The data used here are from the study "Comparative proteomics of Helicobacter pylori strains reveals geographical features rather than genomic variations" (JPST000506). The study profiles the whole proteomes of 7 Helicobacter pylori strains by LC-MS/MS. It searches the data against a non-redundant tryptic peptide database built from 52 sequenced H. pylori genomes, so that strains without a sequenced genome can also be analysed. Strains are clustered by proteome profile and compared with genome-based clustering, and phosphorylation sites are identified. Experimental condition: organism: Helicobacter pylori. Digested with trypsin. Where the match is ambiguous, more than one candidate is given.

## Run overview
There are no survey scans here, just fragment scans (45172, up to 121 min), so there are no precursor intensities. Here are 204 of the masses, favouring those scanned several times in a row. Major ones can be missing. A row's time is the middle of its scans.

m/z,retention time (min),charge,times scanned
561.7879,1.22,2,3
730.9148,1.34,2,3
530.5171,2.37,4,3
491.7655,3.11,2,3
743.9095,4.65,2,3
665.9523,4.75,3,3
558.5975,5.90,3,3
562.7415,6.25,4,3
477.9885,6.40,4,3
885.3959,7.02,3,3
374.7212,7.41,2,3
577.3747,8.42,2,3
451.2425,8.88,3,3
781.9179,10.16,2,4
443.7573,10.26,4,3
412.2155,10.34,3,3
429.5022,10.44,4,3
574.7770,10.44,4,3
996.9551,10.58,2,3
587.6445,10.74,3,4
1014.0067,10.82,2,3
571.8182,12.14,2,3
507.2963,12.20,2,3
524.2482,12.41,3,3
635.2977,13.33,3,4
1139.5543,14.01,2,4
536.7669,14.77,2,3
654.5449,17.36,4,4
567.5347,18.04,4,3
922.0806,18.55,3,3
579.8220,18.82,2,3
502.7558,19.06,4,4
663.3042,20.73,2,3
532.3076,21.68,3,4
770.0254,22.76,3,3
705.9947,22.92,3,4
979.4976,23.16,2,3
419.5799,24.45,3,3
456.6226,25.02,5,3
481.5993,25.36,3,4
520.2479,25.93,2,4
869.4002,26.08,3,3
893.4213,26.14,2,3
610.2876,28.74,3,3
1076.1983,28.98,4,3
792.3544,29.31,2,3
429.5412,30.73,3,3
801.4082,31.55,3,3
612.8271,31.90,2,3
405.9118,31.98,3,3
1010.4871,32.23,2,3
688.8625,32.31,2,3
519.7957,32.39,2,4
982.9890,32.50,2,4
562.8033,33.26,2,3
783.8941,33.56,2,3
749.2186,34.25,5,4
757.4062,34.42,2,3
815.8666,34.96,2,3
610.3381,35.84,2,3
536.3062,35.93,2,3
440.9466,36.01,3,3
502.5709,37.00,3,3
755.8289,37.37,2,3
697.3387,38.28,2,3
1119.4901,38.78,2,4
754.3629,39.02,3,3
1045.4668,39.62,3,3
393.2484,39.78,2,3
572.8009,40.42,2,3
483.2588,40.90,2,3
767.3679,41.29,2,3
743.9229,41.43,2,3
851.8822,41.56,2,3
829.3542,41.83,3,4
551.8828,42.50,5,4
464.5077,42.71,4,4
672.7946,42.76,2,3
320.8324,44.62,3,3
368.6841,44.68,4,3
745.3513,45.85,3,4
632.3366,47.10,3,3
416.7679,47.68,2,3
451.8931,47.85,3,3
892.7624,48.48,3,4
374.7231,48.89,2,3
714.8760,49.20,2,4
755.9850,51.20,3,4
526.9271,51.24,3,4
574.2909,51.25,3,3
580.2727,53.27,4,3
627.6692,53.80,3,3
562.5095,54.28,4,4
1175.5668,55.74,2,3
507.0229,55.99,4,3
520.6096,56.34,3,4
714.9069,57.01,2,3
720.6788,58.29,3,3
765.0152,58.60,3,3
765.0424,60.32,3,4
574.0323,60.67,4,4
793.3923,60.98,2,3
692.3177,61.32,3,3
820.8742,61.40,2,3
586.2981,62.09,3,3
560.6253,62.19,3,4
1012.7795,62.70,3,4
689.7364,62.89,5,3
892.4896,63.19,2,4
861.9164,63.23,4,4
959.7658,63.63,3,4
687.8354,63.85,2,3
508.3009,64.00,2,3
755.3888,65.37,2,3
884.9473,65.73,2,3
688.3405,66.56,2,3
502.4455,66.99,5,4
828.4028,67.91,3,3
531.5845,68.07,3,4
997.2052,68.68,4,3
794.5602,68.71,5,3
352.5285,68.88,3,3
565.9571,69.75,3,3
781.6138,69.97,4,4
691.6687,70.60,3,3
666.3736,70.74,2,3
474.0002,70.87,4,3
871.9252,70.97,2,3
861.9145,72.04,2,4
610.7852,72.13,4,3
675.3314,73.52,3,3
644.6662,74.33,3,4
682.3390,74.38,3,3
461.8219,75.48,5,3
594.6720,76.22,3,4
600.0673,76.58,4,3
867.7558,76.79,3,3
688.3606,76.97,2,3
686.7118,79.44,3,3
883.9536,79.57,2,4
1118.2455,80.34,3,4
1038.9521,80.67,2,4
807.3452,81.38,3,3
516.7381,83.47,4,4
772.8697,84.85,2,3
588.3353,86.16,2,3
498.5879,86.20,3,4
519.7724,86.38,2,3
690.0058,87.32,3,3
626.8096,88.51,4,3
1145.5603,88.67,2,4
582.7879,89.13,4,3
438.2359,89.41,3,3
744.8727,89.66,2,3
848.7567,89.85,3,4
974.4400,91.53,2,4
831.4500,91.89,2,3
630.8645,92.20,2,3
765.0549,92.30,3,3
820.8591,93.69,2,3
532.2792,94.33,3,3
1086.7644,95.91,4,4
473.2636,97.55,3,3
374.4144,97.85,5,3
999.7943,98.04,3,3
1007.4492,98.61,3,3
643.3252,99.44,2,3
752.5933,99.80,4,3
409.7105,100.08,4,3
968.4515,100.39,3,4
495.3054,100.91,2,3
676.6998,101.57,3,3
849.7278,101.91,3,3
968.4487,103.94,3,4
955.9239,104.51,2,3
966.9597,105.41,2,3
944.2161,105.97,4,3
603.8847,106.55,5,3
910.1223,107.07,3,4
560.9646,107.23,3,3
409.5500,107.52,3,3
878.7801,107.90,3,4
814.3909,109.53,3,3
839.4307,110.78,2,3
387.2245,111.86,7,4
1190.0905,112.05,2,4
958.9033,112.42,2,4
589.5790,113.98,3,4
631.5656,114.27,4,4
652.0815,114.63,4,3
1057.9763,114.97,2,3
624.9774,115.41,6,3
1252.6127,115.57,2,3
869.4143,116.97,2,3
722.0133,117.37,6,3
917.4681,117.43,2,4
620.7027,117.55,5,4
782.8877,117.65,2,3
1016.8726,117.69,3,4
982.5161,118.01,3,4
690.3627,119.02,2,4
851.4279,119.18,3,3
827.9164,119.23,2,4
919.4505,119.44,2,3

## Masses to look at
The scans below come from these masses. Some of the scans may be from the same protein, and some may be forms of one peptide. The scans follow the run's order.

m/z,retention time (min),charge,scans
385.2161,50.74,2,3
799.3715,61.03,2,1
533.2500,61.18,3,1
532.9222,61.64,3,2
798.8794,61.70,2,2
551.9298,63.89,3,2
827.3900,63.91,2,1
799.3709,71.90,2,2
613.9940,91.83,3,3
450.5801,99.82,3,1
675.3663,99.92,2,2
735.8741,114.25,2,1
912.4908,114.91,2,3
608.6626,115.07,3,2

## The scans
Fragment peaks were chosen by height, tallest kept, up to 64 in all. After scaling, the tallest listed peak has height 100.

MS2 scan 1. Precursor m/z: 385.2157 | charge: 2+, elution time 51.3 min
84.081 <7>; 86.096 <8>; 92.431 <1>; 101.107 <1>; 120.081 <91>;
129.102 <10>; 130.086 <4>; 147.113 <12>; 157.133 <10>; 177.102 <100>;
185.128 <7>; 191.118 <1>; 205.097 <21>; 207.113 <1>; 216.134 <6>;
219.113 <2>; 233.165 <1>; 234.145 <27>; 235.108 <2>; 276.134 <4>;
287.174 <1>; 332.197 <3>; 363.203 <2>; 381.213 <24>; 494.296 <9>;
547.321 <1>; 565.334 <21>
Interpretation: GFAIFSK
Est. probability: 99%
Annotated peaks:
K-NH3 immonium	84.08
L/I immonium	86.10
K immonium	101.11
F immonium	120.08
y1-H2O+	129.10
y1-NH3+	130.09
y1+	147.11
int(AI-CO)	157.13
a2+	177.10
int(AI)	185.13
int(FA-CO)	191.12
b2+	205.10
int(FS-CO)	207.11
y2-H2O+	216.13
int(FA)	219.11
y2+	234.15
int(FS)	235.11
b3+	276.13
int(FAI)	332.20
y3-H2O+	363.20
y3+	381.21
y4+	494.30
y5-H2O+	547.32
y5+	565.33

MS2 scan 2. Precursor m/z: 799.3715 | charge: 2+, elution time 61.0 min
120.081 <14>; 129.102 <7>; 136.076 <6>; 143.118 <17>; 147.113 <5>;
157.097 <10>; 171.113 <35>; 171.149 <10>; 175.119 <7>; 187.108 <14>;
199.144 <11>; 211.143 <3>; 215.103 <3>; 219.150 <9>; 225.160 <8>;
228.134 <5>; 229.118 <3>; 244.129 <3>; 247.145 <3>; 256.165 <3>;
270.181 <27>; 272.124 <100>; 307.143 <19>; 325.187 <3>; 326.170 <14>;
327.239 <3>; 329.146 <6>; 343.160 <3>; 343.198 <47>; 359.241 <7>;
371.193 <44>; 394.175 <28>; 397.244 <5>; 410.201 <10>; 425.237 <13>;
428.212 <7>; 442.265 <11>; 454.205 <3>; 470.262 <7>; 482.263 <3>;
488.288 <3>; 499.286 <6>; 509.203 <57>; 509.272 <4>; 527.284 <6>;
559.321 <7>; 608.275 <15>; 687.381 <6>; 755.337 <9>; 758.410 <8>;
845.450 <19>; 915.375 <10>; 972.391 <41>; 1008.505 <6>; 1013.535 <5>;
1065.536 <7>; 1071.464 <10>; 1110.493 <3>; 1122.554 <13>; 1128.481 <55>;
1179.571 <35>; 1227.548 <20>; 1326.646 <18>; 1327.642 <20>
Interpretation: VGDVVGVGC(+57.02)FVN(+0.98)SC(+57.02)K
Est. probability: 99%
Annotated peaks:
F immonium	120.08
a2+	129.10
y1+	147.11
b2+	157.10
int(VV-CO)	171.15
int(DV-CO)	187.11
int(VV)	199.14
int(DV)	215.10
int(FV-CO)	219.15
a3+	244.13
int(FV)	247.15
int(VVG)	256.17
b3+	272.12
y2+	307.14
a4+	343.20
b4+	371.19
y3+	394.18
a5+	442.27
b5+	470.26
a6+	499.29
y4+	509.20
b6-H2O+	509.27
b6+	527.28
y5+	608.28
y6+	755.34
y7+	915.38
y8+	972.39
y9+	1071.46
y10+	1128.48
y11+	1227.55

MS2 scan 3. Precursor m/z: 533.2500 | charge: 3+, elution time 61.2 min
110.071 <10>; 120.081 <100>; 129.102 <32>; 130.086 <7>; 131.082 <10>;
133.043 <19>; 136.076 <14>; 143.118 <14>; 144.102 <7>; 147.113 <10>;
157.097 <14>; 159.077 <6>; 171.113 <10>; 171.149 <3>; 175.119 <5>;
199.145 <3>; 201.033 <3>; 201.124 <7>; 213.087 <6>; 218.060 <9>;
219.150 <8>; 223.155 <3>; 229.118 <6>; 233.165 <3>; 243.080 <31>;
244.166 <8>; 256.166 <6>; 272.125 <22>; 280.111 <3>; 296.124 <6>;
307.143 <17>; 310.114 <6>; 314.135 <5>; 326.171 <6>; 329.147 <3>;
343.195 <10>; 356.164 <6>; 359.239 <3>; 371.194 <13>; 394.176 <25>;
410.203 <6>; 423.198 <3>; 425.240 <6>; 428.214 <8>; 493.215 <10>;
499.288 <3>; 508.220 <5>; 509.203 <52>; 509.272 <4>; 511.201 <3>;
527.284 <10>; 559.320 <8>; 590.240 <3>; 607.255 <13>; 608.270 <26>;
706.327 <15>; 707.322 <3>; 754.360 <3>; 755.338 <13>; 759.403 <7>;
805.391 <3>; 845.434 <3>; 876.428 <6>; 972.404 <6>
The same neutral mass as scan 2, in a different charge state and at about the same time. Recurring here: scan 2's b6+, y1+, y2+, y3+, y4+, y5+, y6+ and y8+.
Interpretation: VGDVVGVGC(+57.02)FVN(+0.98)SC(+57.02)K
Est. probability: 98%
Annotated peaks:
F immonium	120.08
a2+	129.10
y1-NH3+	130.09
C(cam) immonium	133.04
y1+	147.11
b2+	157.10
int(VV-CO)	171.15
int(VV)	199.15
int(GC(+57.02))	218.06
int(VVG)	256.17
b3+	272.13
y5-NH3++	296.12
y2+	307.14
a4+	343.20
b4+	371.19
y3+	394.18
a6+	499.29
y4+	509.20
b6-H2O+	509.27
b6+	527.28
y5+	608.27
y6+	755.34
y8+	972.40

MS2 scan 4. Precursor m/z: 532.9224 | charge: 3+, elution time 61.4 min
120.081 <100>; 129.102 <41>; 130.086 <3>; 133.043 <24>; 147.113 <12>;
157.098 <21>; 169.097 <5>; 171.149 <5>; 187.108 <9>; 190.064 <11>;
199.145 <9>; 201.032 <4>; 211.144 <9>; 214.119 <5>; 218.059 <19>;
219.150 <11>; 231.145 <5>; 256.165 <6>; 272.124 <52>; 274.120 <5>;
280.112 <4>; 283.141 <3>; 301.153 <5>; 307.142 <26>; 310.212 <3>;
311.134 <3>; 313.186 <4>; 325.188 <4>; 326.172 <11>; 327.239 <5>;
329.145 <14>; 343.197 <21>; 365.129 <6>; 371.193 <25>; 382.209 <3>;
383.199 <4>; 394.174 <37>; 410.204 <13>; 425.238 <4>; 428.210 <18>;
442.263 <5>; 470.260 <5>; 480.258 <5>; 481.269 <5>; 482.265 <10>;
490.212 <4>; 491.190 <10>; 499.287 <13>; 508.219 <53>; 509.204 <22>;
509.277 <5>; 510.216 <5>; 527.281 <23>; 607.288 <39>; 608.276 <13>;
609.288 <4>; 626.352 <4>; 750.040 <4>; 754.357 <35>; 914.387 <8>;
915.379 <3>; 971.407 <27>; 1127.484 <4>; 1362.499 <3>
Relative to scan 3, the neutral mass is about 0.98 Da lighter. Recurring here: that scan's b2+, b3+, b4+, b6+, y1+, y2+ and y3+. Shifted by that mass: scan 3's y4+ to 508.22, y5+ to 607.29, y6+ to 754.36, y8+ to 971.41.
Interpretation: VGDVVGVGC(+57.02)FVNSC(+57.02)K
Est. probability: 99%
Annotated peaks:
F immonium	120.08
a2+	129.10
y1-NH3+	130.09
C(cam) immonium	133.04
y1+	147.11
b2+	157.10
int(VV-CO)	171.15
int(GC(+57.02)-CO)	190.06
int(VV)	199.15
int(VN)	214.12
int(GC(+57.02))	218.06
int(VVG)	256.17
b3+	272.12
int(VNS-H2O)	283.14
int(VNS)	301.15
y2+	307.14
int(VGVG)	313.19
a4+	343.20
int(GC(+57.02)F)	365.13
b4+	371.19
y3+	394.17
a5+	442.26
b5+	470.26
y4-H2O+	490.21
y4-NH3+	491.19
a6+	499.29
y4+	508.22
b6-H2O+	509.28
b6+	527.28
y5+	607.29
b7+	626.35
y6+	754.36
y7+	914.39
y8+	971.41
y10+	1127.48

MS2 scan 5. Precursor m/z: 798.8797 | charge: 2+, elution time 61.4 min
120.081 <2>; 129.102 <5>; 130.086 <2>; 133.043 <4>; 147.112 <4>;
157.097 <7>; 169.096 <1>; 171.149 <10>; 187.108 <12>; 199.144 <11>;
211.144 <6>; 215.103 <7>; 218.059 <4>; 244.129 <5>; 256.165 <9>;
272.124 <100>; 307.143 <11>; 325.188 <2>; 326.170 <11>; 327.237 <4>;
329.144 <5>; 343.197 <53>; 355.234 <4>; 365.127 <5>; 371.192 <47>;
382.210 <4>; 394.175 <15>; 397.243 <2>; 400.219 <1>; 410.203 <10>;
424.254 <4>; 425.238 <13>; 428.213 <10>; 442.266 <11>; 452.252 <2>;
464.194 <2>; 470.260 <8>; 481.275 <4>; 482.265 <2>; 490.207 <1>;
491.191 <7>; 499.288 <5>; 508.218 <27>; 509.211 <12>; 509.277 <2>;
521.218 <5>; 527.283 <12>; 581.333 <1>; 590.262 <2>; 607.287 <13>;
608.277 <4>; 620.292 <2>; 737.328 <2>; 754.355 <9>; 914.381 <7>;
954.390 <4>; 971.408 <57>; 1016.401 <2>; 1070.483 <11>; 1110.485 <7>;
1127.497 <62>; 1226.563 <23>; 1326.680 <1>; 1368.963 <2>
Same neutral mass as scan 4, at another charge and at about the same time. Shared peaks include that scan's y2+, y3+, y4+, y5+, y6+, y7+, y8+ and y10+.
Interpretation: VGDVVGVGC(+57.02)FVNSC(+57.02)K
Est. probability: 99%
Annotated peaks:
F immonium	120.08
a2+	129.10
y1-NH3+	130.09
C(cam) immonium	133.04
y1+	147.11
b2+	157.10
int(VV-CO)	171.15
int(DV-CO)	187.11
int(VV)	199.14
int(DV)	215.10
int(GC(+57.02))	218.06
a3+	244.13
int(VVG)	256.17
b3+	272.12
y2+	307.14
a4+	343.20
int(VVGV)	355.23
int(GC(+57.02)F)	365.13
b4+	371.19
y3+	394.18
a5+	442.27
b5-H2O+	452.25
int(VGC(+57.02)F)	464.19
b5+	470.26
y4-H2O+	490.21
y4-NH3+	491.19
a6+	499.29
y4+	508.22
int(C(+57.02)FVN)	521.22
b6+	527.28
y5-NH3+	590.26
y5+	607.29
y6-NH3+	737.33
y6+	754.36
y7+	914.38
y8+	971.41
y9+	1070.48
y10+	1127.50
y11+	1226.56

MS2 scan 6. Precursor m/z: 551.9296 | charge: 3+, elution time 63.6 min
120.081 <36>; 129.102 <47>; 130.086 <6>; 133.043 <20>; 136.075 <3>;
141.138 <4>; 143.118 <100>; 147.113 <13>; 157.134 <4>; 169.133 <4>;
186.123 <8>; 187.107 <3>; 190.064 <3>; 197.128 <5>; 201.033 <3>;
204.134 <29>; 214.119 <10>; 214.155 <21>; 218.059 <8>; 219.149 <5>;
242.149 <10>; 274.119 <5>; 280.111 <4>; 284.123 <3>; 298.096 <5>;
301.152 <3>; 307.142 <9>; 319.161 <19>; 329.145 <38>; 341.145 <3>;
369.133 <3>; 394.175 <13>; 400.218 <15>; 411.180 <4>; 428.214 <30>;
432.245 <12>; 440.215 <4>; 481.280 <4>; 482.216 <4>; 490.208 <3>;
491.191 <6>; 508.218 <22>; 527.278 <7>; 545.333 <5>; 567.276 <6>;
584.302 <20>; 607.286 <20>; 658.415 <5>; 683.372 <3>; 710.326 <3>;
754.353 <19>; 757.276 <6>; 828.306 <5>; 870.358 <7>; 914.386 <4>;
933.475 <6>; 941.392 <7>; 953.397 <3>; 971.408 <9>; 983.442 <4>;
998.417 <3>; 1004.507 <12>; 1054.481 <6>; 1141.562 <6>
Against scan 4, this peptide measures about 57.02 Da heavier. The peaks in common include that scan's y1+, y2+, y3+, y4+, y5+, y6+, y7+ and y8+. Moved by the same mass: that scan's b2+ to 214.12, b3+ to 329.15, b4+ to 428.21, b5+ to 527.28, b6+ to 584.30.
Interpretation: (+57.02)-VGDVVGVGC(+57.02)FVNSC(+57.02)K
Est. probability: 75%
Runners-up: anything else, probability 25%
Annotated peaks:
F immonium	120.08
a1+	129.10
y1-NH3+	130.09
C(cam) immonium	133.04
y1+	147.11
a2+	186.12
int(GC(+57.02)-CO)	190.06
b2+	214.12
int(GC(+57.02))	218.06
a3+	301.15
y2+	307.14
b3+	329.15
y3+	394.18
a4+	400.22
b4+	428.21
y4-H2O+	490.21
y4-NH3+	491.19
y4+	508.22
b5+	527.28
b6+	584.30
y5+	607.29
b7+	683.37
y6+	754.35
y7+	914.39
y8-H2O+	953.40
y8+	971.41

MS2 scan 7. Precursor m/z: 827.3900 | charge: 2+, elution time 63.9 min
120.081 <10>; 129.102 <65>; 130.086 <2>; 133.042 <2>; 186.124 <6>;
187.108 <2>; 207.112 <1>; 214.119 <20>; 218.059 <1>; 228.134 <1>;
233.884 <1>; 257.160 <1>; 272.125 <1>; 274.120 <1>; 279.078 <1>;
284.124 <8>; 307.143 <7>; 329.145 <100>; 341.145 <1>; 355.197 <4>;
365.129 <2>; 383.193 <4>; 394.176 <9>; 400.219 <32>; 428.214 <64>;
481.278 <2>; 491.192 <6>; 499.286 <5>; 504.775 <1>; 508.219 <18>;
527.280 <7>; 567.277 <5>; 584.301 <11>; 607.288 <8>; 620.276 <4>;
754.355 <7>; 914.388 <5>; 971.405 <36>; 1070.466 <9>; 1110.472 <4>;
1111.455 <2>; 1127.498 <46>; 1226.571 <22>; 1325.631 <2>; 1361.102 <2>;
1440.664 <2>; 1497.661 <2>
Relative to scan 4, the neutral mass is about 57.02 Da heavier. The peaks in common include scan 4's y2+, y3+, y4+, y5+, y6+, y7+, y8+ and y10+. Shifted by that mass: that scan's b2+ to 214.12, b3+ to 329.15, b4+ to 428.21, b5+ to 527.28, b6+ to 584.30.
Interpretation: (+57.02)-VGDVVGVGC(+57.02)FVNSC(+57.02)K
Est. probability: 70%
Runners-up: anything else, probability 30%
Annotated peaks:
F immonium	120.08
a1+	129.10
y1-NH3+	130.09
C(cam) immonium	133.04
a2+	186.12
b2+	214.12
int(GC(+57.02))	218.06
int(GDV)	272.13
y2+	307.14
b3+	329.15
int(GC(+57.02)F)	365.13
y3+	394.18
a4+	400.22
b4+	428.21
y4-NH3+	491.19
a5+	499.29
y4+	508.22
b5+	527.28
b6+	584.30
y5+	607.29
y6+	754.36
y7+	914.39
y8+	971.41
y9+	1070.47
y10-NH3+	1110.47
y10+	1127.50
y11+	1226.57
y12+	1325.63
y13+	1440.66

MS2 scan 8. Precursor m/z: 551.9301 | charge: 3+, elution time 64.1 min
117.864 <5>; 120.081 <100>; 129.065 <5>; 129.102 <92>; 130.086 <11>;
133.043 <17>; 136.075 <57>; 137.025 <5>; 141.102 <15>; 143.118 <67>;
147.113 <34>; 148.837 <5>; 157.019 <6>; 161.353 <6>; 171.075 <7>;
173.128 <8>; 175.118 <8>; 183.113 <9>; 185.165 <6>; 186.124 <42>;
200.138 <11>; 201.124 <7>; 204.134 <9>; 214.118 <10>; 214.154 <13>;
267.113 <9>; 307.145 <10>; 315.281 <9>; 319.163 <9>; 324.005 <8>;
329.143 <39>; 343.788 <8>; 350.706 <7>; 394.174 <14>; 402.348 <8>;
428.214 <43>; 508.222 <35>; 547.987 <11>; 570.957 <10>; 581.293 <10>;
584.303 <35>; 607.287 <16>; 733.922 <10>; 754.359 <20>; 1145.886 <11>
Compared with scan 4, the neutral mass is about 57.02 Da heavier. Recurring here: that scan's y1+, y2+, y3+, y4+, y5+ and y6+. Moved by the same mass: that scan's b2+ to 214.12, b3+ to 329.14, b4+ to 428.21, b6+ to 584.30.
Interpretation: (+57.02)-VGDVVGVGC(+57.02)FVNSC(+57.02)K
Est. probability: 75%
Runners-up: anything else, probability 25%
Annotated peaks:
F immonium	120.08
a1+	129.10
y1-NH3+	130.09
C(cam) immonium	133.04
y1+	147.11
a2+	186.12
b2+	214.12
y2+	307.15
b3+	329.14
y3+	394.17
b4+	428.21
y4+	508.22
b6+	584.30
y5+	607.29
y6+	754.36

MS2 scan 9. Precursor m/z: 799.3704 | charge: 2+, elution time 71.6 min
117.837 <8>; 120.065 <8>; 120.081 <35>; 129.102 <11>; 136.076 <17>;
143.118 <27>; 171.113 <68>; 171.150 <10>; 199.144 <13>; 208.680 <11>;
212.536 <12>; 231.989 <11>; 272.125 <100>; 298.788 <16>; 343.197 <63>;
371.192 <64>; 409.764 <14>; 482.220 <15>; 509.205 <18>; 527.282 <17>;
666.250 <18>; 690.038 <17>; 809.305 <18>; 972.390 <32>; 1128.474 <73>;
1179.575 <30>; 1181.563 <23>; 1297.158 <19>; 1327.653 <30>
The same neutral mass as scan 3, in a different charge state, but 10 min later. The peaks in common include that scan's b3+, b4+, b6+, y4+ and y8+.
Interpretation: VGDVVGVGC(+57.02)FVN(+0.98)SC(+57.02)K
Est. probability: 85%
Runners-up: anything else, probability 15%
Annotated peaks:
F immonium	120.08
a2+	129.10
int(VV-CO)	171.15
int(VV)	199.14
b3+	272.13
a4+	343.20
b4+	371.19
y4+	509.21
b6+	527.28
y8+	972.39
y10+	1128.47

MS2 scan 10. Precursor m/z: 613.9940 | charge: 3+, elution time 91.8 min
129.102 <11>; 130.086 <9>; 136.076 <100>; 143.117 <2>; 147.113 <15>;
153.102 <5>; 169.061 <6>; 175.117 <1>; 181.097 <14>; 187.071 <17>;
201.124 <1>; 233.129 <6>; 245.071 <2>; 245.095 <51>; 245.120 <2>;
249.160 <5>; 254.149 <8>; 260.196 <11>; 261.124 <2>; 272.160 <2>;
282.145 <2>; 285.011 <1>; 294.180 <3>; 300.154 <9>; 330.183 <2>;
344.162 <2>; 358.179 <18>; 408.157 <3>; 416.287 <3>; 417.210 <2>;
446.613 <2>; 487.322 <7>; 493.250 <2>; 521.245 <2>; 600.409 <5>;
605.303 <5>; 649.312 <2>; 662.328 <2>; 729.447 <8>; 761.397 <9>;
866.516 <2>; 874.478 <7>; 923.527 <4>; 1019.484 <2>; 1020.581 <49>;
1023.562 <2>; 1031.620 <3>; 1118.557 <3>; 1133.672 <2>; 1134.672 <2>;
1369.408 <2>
Interpretation: EGIYPM(+15.99)IPGHEIAGVIK
Est. probability: 99%
Annotated peaks:
y1-H2O+	129.10
y1-NH3+	130.09
Y immonium	136.08
y1+	147.11
b2-H2O+	169.06
b2+	187.07
int(YP-CO)	233.13
int(PM(+15.99))	245.10
y2+	260.20
int(YP)	261.12
a3+	272.16
b3-H2O+	282.15
b3+	300.15
int(PM(+15.99)I)	358.18
int(YPM(+15.99))	408.16
y4+	416.29
y5+	487.32
int(IYPM(+15.99))	521.25
y6+	600.41
int(PGHEIA)	605.30
int(PM(+15.99)IPGH)	649.31
y7+	729.45
y8+	866.52
y9+	923.53
y10+	1020.58
y11+	1133.67
y11+ iso1	1134.67

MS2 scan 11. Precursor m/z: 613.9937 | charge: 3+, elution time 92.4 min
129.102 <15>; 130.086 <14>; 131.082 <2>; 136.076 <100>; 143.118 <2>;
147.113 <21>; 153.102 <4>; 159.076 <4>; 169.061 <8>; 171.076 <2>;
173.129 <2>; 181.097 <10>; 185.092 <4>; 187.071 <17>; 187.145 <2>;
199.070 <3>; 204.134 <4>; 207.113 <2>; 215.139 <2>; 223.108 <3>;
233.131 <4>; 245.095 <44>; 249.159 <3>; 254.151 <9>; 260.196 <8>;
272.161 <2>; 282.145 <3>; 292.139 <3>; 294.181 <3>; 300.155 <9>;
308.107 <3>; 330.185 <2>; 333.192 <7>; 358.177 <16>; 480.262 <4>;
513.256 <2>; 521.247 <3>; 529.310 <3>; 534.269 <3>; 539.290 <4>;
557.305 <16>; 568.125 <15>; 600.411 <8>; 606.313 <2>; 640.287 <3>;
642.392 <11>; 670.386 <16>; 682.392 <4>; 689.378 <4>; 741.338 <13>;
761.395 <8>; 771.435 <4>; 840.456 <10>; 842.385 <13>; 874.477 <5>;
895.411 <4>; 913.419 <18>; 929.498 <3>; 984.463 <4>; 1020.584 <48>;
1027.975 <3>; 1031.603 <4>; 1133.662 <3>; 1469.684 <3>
Same precursor as scan 10. Recurring here: that scan's b2+, b3+, y1+, y2+, y6+, y10+ and y11+.
Interpretation: EGIYPM(+15.99)IPGHEIAGVIK
Est. probability: 99%
Annotated peaks:
y1-H2O+	129.10
y1-NH3+	130.09
Y immonium	136.08
y1+	147.11
a2+	159.08
b2-H2O+	169.06
b2+	187.07
int(PM(+15.99))	245.10
y2+	260.20
a3+	272.16
b3-H2O+	282.15
int(PGH)	292.14
b3+	300.16
int(PM(+15.99)I)	358.18
int(PGHEI)	534.27
y6+	600.41
y13++	689.38
y10+	1020.58
y11+	1133.66
Probable second peptide in the scan: ERGITITSAATTC(+57.02)FWK (3+, m/z 614.65): y2+ 333.19, y3+ 480.26, b5+ 557.31, y4+ 640.29, b6+ 670.39, y5+ 741.34, b7+ 771.44, y6+ 842.39, y7+ 913.42, y8+ 984.46

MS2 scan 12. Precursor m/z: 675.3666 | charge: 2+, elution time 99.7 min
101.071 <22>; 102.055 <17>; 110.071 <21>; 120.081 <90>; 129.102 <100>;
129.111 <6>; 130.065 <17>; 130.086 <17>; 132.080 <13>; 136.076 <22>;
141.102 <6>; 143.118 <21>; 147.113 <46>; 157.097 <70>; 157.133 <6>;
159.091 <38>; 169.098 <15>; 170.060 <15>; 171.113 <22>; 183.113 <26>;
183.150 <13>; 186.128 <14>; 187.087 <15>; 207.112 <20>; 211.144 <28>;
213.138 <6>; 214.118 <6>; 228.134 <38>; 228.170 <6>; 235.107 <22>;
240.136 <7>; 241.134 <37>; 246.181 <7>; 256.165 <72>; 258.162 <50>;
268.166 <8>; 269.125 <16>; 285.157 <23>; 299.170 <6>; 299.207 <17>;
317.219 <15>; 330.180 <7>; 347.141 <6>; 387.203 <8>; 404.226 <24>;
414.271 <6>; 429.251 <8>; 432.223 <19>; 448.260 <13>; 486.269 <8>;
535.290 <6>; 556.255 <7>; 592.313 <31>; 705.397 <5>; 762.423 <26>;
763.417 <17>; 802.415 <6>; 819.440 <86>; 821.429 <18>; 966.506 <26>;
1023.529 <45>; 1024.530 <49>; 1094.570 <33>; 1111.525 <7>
Interpretation: VGVAGFGGLGSMAVK
Est. probability: 99%
Annotated peaks:
F immonium	120.08
a2+	129.10
y1-NH3+	130.09
int(VA-CO)	143.12
y1+	147.11
b2+	157.10
int(VA)	171.11
int(GVA)	228.13
a3+	228.17
y2+	246.18
b3+	256.17
int(GVAG)	285.16
y3-H2O+	299.21
y3+	317.22
int(GSMA)	347.14
y4+	448.26
y5+	535.29
y6+	592.31
y7+	705.40
y8+	762.42
y9-NH3+	802.42
y9+	819.44
y10+	966.51
y11+	1023.53
y11+ iso1	1024.53
y12+	1094.57

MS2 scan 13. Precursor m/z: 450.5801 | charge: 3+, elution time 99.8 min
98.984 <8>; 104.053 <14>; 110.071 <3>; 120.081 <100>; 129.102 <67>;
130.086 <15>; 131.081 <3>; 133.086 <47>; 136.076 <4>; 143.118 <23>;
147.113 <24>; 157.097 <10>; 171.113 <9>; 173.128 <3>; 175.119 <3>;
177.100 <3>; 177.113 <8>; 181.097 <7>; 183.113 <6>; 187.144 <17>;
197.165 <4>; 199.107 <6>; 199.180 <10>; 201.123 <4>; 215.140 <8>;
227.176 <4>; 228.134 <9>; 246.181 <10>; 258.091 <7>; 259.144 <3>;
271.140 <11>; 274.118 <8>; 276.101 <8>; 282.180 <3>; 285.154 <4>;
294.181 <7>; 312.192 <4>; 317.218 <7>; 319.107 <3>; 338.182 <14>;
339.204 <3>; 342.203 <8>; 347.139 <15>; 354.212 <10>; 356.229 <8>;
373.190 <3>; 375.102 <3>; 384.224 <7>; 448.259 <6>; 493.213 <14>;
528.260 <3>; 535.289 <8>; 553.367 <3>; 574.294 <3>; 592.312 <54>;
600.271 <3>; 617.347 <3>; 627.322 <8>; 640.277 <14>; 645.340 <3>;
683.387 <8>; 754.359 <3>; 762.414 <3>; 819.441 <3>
The same neutral mass as scan 12, in a different charge state and at about the same time. The peaks in common include scan 12's y1+, y2+, y3+, y4+, y5+, y6+, y8+ and y9+.
Interpretation: VGVAGFGGLGSMAVK
Est. probability: 99%
Annotated peaks:
M immonium	104.05
F immonium	120.08
a2+	129.10
y1-NH3+	130.09
int(VA-CO)	143.12
y1+	147.11
b2+	157.10
int(VA)	171.11
int(GVA)	228.13
y2+	246.18
int(GSM-H2O)	258.09
y5-H2O++	259.14
int(GSM)	276.10
int(GVAG)	285.15
y3+	317.22
int(GSMA)	347.14
a5+	356.23
b5+	384.22
y4+	448.26
y5+	535.29
y6+	592.31
b8-H2O+	627.32
b8+	645.34
y8+	762.41
y9+	819.44

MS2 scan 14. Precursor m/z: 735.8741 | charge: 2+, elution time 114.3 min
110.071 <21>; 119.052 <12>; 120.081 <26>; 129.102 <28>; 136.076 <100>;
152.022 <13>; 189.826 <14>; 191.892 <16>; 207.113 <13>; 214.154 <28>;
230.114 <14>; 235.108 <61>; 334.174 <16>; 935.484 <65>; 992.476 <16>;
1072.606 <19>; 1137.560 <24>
Interpretation: YAVAMGAEVSVFAR
Est. probability: 60%
Runners-up: anything else, probability 40%
Annotated peaks:
F immonium	120.08
Y immonium	136.08
a2+	207.11
b2+	235.11
b3+	334.17
y9+	935.48
y11+	1137.56

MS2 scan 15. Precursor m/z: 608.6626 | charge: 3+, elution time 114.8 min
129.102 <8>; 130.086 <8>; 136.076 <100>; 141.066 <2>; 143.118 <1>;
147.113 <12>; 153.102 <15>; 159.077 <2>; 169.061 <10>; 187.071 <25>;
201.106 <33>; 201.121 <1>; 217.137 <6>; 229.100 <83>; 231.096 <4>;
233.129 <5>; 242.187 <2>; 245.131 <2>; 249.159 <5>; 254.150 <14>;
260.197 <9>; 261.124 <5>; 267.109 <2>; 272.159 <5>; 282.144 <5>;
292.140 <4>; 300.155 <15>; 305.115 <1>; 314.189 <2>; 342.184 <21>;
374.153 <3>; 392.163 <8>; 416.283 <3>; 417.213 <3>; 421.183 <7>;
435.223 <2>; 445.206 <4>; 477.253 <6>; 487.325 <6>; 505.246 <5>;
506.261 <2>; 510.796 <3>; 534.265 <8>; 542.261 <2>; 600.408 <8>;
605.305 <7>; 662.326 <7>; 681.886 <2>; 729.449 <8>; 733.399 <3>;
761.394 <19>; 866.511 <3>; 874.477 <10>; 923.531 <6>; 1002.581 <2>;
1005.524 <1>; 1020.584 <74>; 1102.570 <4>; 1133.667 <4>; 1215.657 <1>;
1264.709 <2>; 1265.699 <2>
Relative to scan 11, this peptide measures about 15.99 Da lighter. Recurring here: scan 11's b2+, b3+, y1+, y2+, y6+, y10+ and y11+.
Interpretation: EGIYPMIPGHEIAGVIK
Est. probability: 99%
Annotated peaks:
y1-H2O+	129.10
y1-NH3+	130.09
Y immonium	136.08
y1+	147.11
a2+	159.08
b2-H2O+	169.06
b2+	187.07
int(PM-CO)	201.11
int(MI-CO)	217.14
int(PM)	229.10
int(YP-CO)	233.13
y2-H2O+	242.19
int(MI)	245.13
y2+	260.20
int(YP)	261.12
int(HE)	267.11
a3+	272.16
b3-H2O+	282.14
int(PGH)	292.14
b3+	300.16
int(PMI)	342.18
int(YPM)	392.16
y4+	416.28
int(PGHE)	421.18
b4-H2O+	445.21
y5+	487.33
int(IYPM)	505.25
y10++	510.80
int(PGHEI)	534.27
b5-H2O+	542.26
y6+	600.41
int(PGHEIA)	605.31
y7+	729.45
y8+	866.51
y9+	923.53
y10-H2O+	1002.58
y10+	1020.58
y11+	1133.67
y12+	1264.71

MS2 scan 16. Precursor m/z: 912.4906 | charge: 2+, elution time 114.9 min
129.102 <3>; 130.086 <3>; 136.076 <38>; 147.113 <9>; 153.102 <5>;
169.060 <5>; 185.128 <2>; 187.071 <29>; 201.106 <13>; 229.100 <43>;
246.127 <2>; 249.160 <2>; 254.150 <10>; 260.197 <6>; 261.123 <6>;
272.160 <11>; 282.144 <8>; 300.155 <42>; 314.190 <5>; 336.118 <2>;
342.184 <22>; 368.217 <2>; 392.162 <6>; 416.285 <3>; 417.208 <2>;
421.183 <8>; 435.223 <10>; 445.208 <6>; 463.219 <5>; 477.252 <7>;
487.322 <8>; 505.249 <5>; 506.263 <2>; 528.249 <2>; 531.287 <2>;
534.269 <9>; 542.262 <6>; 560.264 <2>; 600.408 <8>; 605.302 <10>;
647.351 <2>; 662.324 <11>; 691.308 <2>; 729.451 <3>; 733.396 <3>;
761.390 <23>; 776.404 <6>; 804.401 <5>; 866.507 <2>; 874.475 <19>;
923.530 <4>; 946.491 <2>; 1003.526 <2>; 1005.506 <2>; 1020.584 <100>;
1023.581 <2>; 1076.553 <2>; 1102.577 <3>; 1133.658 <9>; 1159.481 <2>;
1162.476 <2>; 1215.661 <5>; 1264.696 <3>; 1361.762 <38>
The same neutral mass as scan 15, in a different charge state and at about the same time. The peaks in common include scan 15's y5+, y6+, y7+, y8+, y9+, y10+, y11+ and y12+.
Interpretation: EGIYPMIPGHEIAGVIK
Est. probability: 99%
Annotated peaks:
y1-H2O+	129.10
y1-NH3+	130.09
Y immonium	136.08
y1+	147.11
b2-H2O+	169.06
int(IA)	185.13
b2+	187.07
int(PM-CO)	201.11
int(PM)	229.10
y2+	260.20
int(YP)	261.12
a3+	272.16
b3-H2O+	282.14
b3+	300.16
int(PMI)	342.18
int(YPM)	392.16
y4+	416.29
int(PGHE)	421.18
a4+	435.22
b4-H2O+	445.21
b4+	463.22
y5+	487.32
int(IYPM)	505.25
int(PGHEI)	534.27
b5-H2O+	542.26
b5+	560.26
y6+	600.41
int(PGHEIA)	605.30
b6+	691.31
y7+	729.45
a7+	776.40
b7+	804.40
y8+	866.51
y9+	923.53
y10+	1020.58
y11+	1133.66
y12+	1264.70
y13+	1361.76

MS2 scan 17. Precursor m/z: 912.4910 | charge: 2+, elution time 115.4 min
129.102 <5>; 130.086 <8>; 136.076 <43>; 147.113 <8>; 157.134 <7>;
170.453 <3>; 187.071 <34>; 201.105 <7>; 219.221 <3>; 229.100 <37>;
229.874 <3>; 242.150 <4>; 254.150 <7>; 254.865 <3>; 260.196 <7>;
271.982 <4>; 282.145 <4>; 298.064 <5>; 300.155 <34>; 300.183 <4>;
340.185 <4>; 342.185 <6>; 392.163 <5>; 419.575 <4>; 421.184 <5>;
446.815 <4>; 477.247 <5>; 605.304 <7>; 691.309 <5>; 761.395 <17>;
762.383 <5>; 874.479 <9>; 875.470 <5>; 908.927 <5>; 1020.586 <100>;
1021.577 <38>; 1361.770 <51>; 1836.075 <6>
The same precursor as scan 16. The peaks in common include that scan's b2+, b3+, b6+, y1+, y2+, y10+ and y13+.
Interpretation: EGIYPMIPGHEIAGVIK
Est. probability: 90%
Annotated peaks:
y1-H2O+	129.10
y1-NH3+	130.09
Y immonium	136.08
y1+	147.11
b2+	187.07
int(PM-CO)	201.11
int(PM)	229.10
int(IAG)	242.15
y2+	260.20
b3-H2O+	282.15
b3+	300.16
int(PMI)	342.19
int(YPM)	392.16
int(PGHE)	421.18
int(PGHEIA)	605.30
b6+	691.31
y10+	1020.59
y13+	1361.77

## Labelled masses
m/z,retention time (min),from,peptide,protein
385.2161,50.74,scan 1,GFAIFSK,NAD(P)-dependent alcohol dehydrogenase (A0AAE7DUW1)
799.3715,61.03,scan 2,VGDVVGVGC(+57.02)FVN(+0.98)SC(+57.02)K,NAD(P)-dependent alcohol dehydrogenase (A0AAE7DUW1)
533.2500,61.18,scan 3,VGDVVGVGC(+57.02)FVN(+0.98)SC(+57.02)K,NAD(P)-dependent alcohol dehydrogenase (A0AAE7DUW1)
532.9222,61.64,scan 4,VGDVVGVGC(+57.02)FVNSC(+57.02)K,NAD(P)-dependent alcohol dehydrogenase (A0AAE7DUW1)
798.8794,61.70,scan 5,VGDVVGVGC(+57.02)FVNSC(+57.02)K,NAD(P)-dependent alcohol dehydrogenase (A0AAE7DUW1)
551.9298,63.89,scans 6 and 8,(+57.02)-VGDVVGVGC(+57.02)FVNSC(+57.02)K (uncertain),"NAD(P)-dependent alcohol dehydrogenase (A0AAE7DUW1), if the peptide is right"
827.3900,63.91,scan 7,(+57.02)-VGDVVGVGC(+57.02)FVNSC(+57.02)K (uncertain),"NAD(P)-dependent alcohol dehydrogenase (A0AAE7DUW1), if the peptide is right"
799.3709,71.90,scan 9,VGDVVGVGC(+57.02)FVN(+0.98)SC(+57.02)K,NAD(P)-dependent alcohol dehydrogenase (A0AAE7DUW1)
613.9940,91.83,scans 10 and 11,EGIYPM(+15.99)IPGHEIAGVIK,NAD(P)-dependent alcohol dehydrogenase (A0AAE7DUW1)
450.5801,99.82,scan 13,VGVAGFGGLGSMAVK,NAD(P)-dependent alcohol dehydrogenase (A0AAE7DUW1)
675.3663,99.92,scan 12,VGVAGFGGLGSMAVK,NAD(P)-dependent alcohol dehydrogenase (A0AAE7DUW1)
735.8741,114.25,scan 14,YAVAMGAEVSVFAR (uncertain),"NAD(P)-dependent alcohol dehydrogenase (A0AAE7DUW1), if the peptide is right"
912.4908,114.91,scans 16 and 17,EGIYPMIPGHEIAGVIK,NAD(P)-dependent alcohol dehydrogenase (A0AAE7DUW1)
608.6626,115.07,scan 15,EGIYPMIPGHEIAGVIK,NAD(P)-dependent alcohol dehydrogenase (A0AAE7DUW1)

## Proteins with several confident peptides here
- Scans 1, 2, 3, 4, 5, 9, 10, 11, 12, 13, 15, 16 and 17: 4 peptides of NAD(P)-dependent alcohol dehydrogenase (HK440_06145, A0AAE7DUW1). These scans cover residues 7-13, 55-71, 82-96 and 180-194 of its 348 residues. Scans 6, 7, 8 and 14 may belong here too.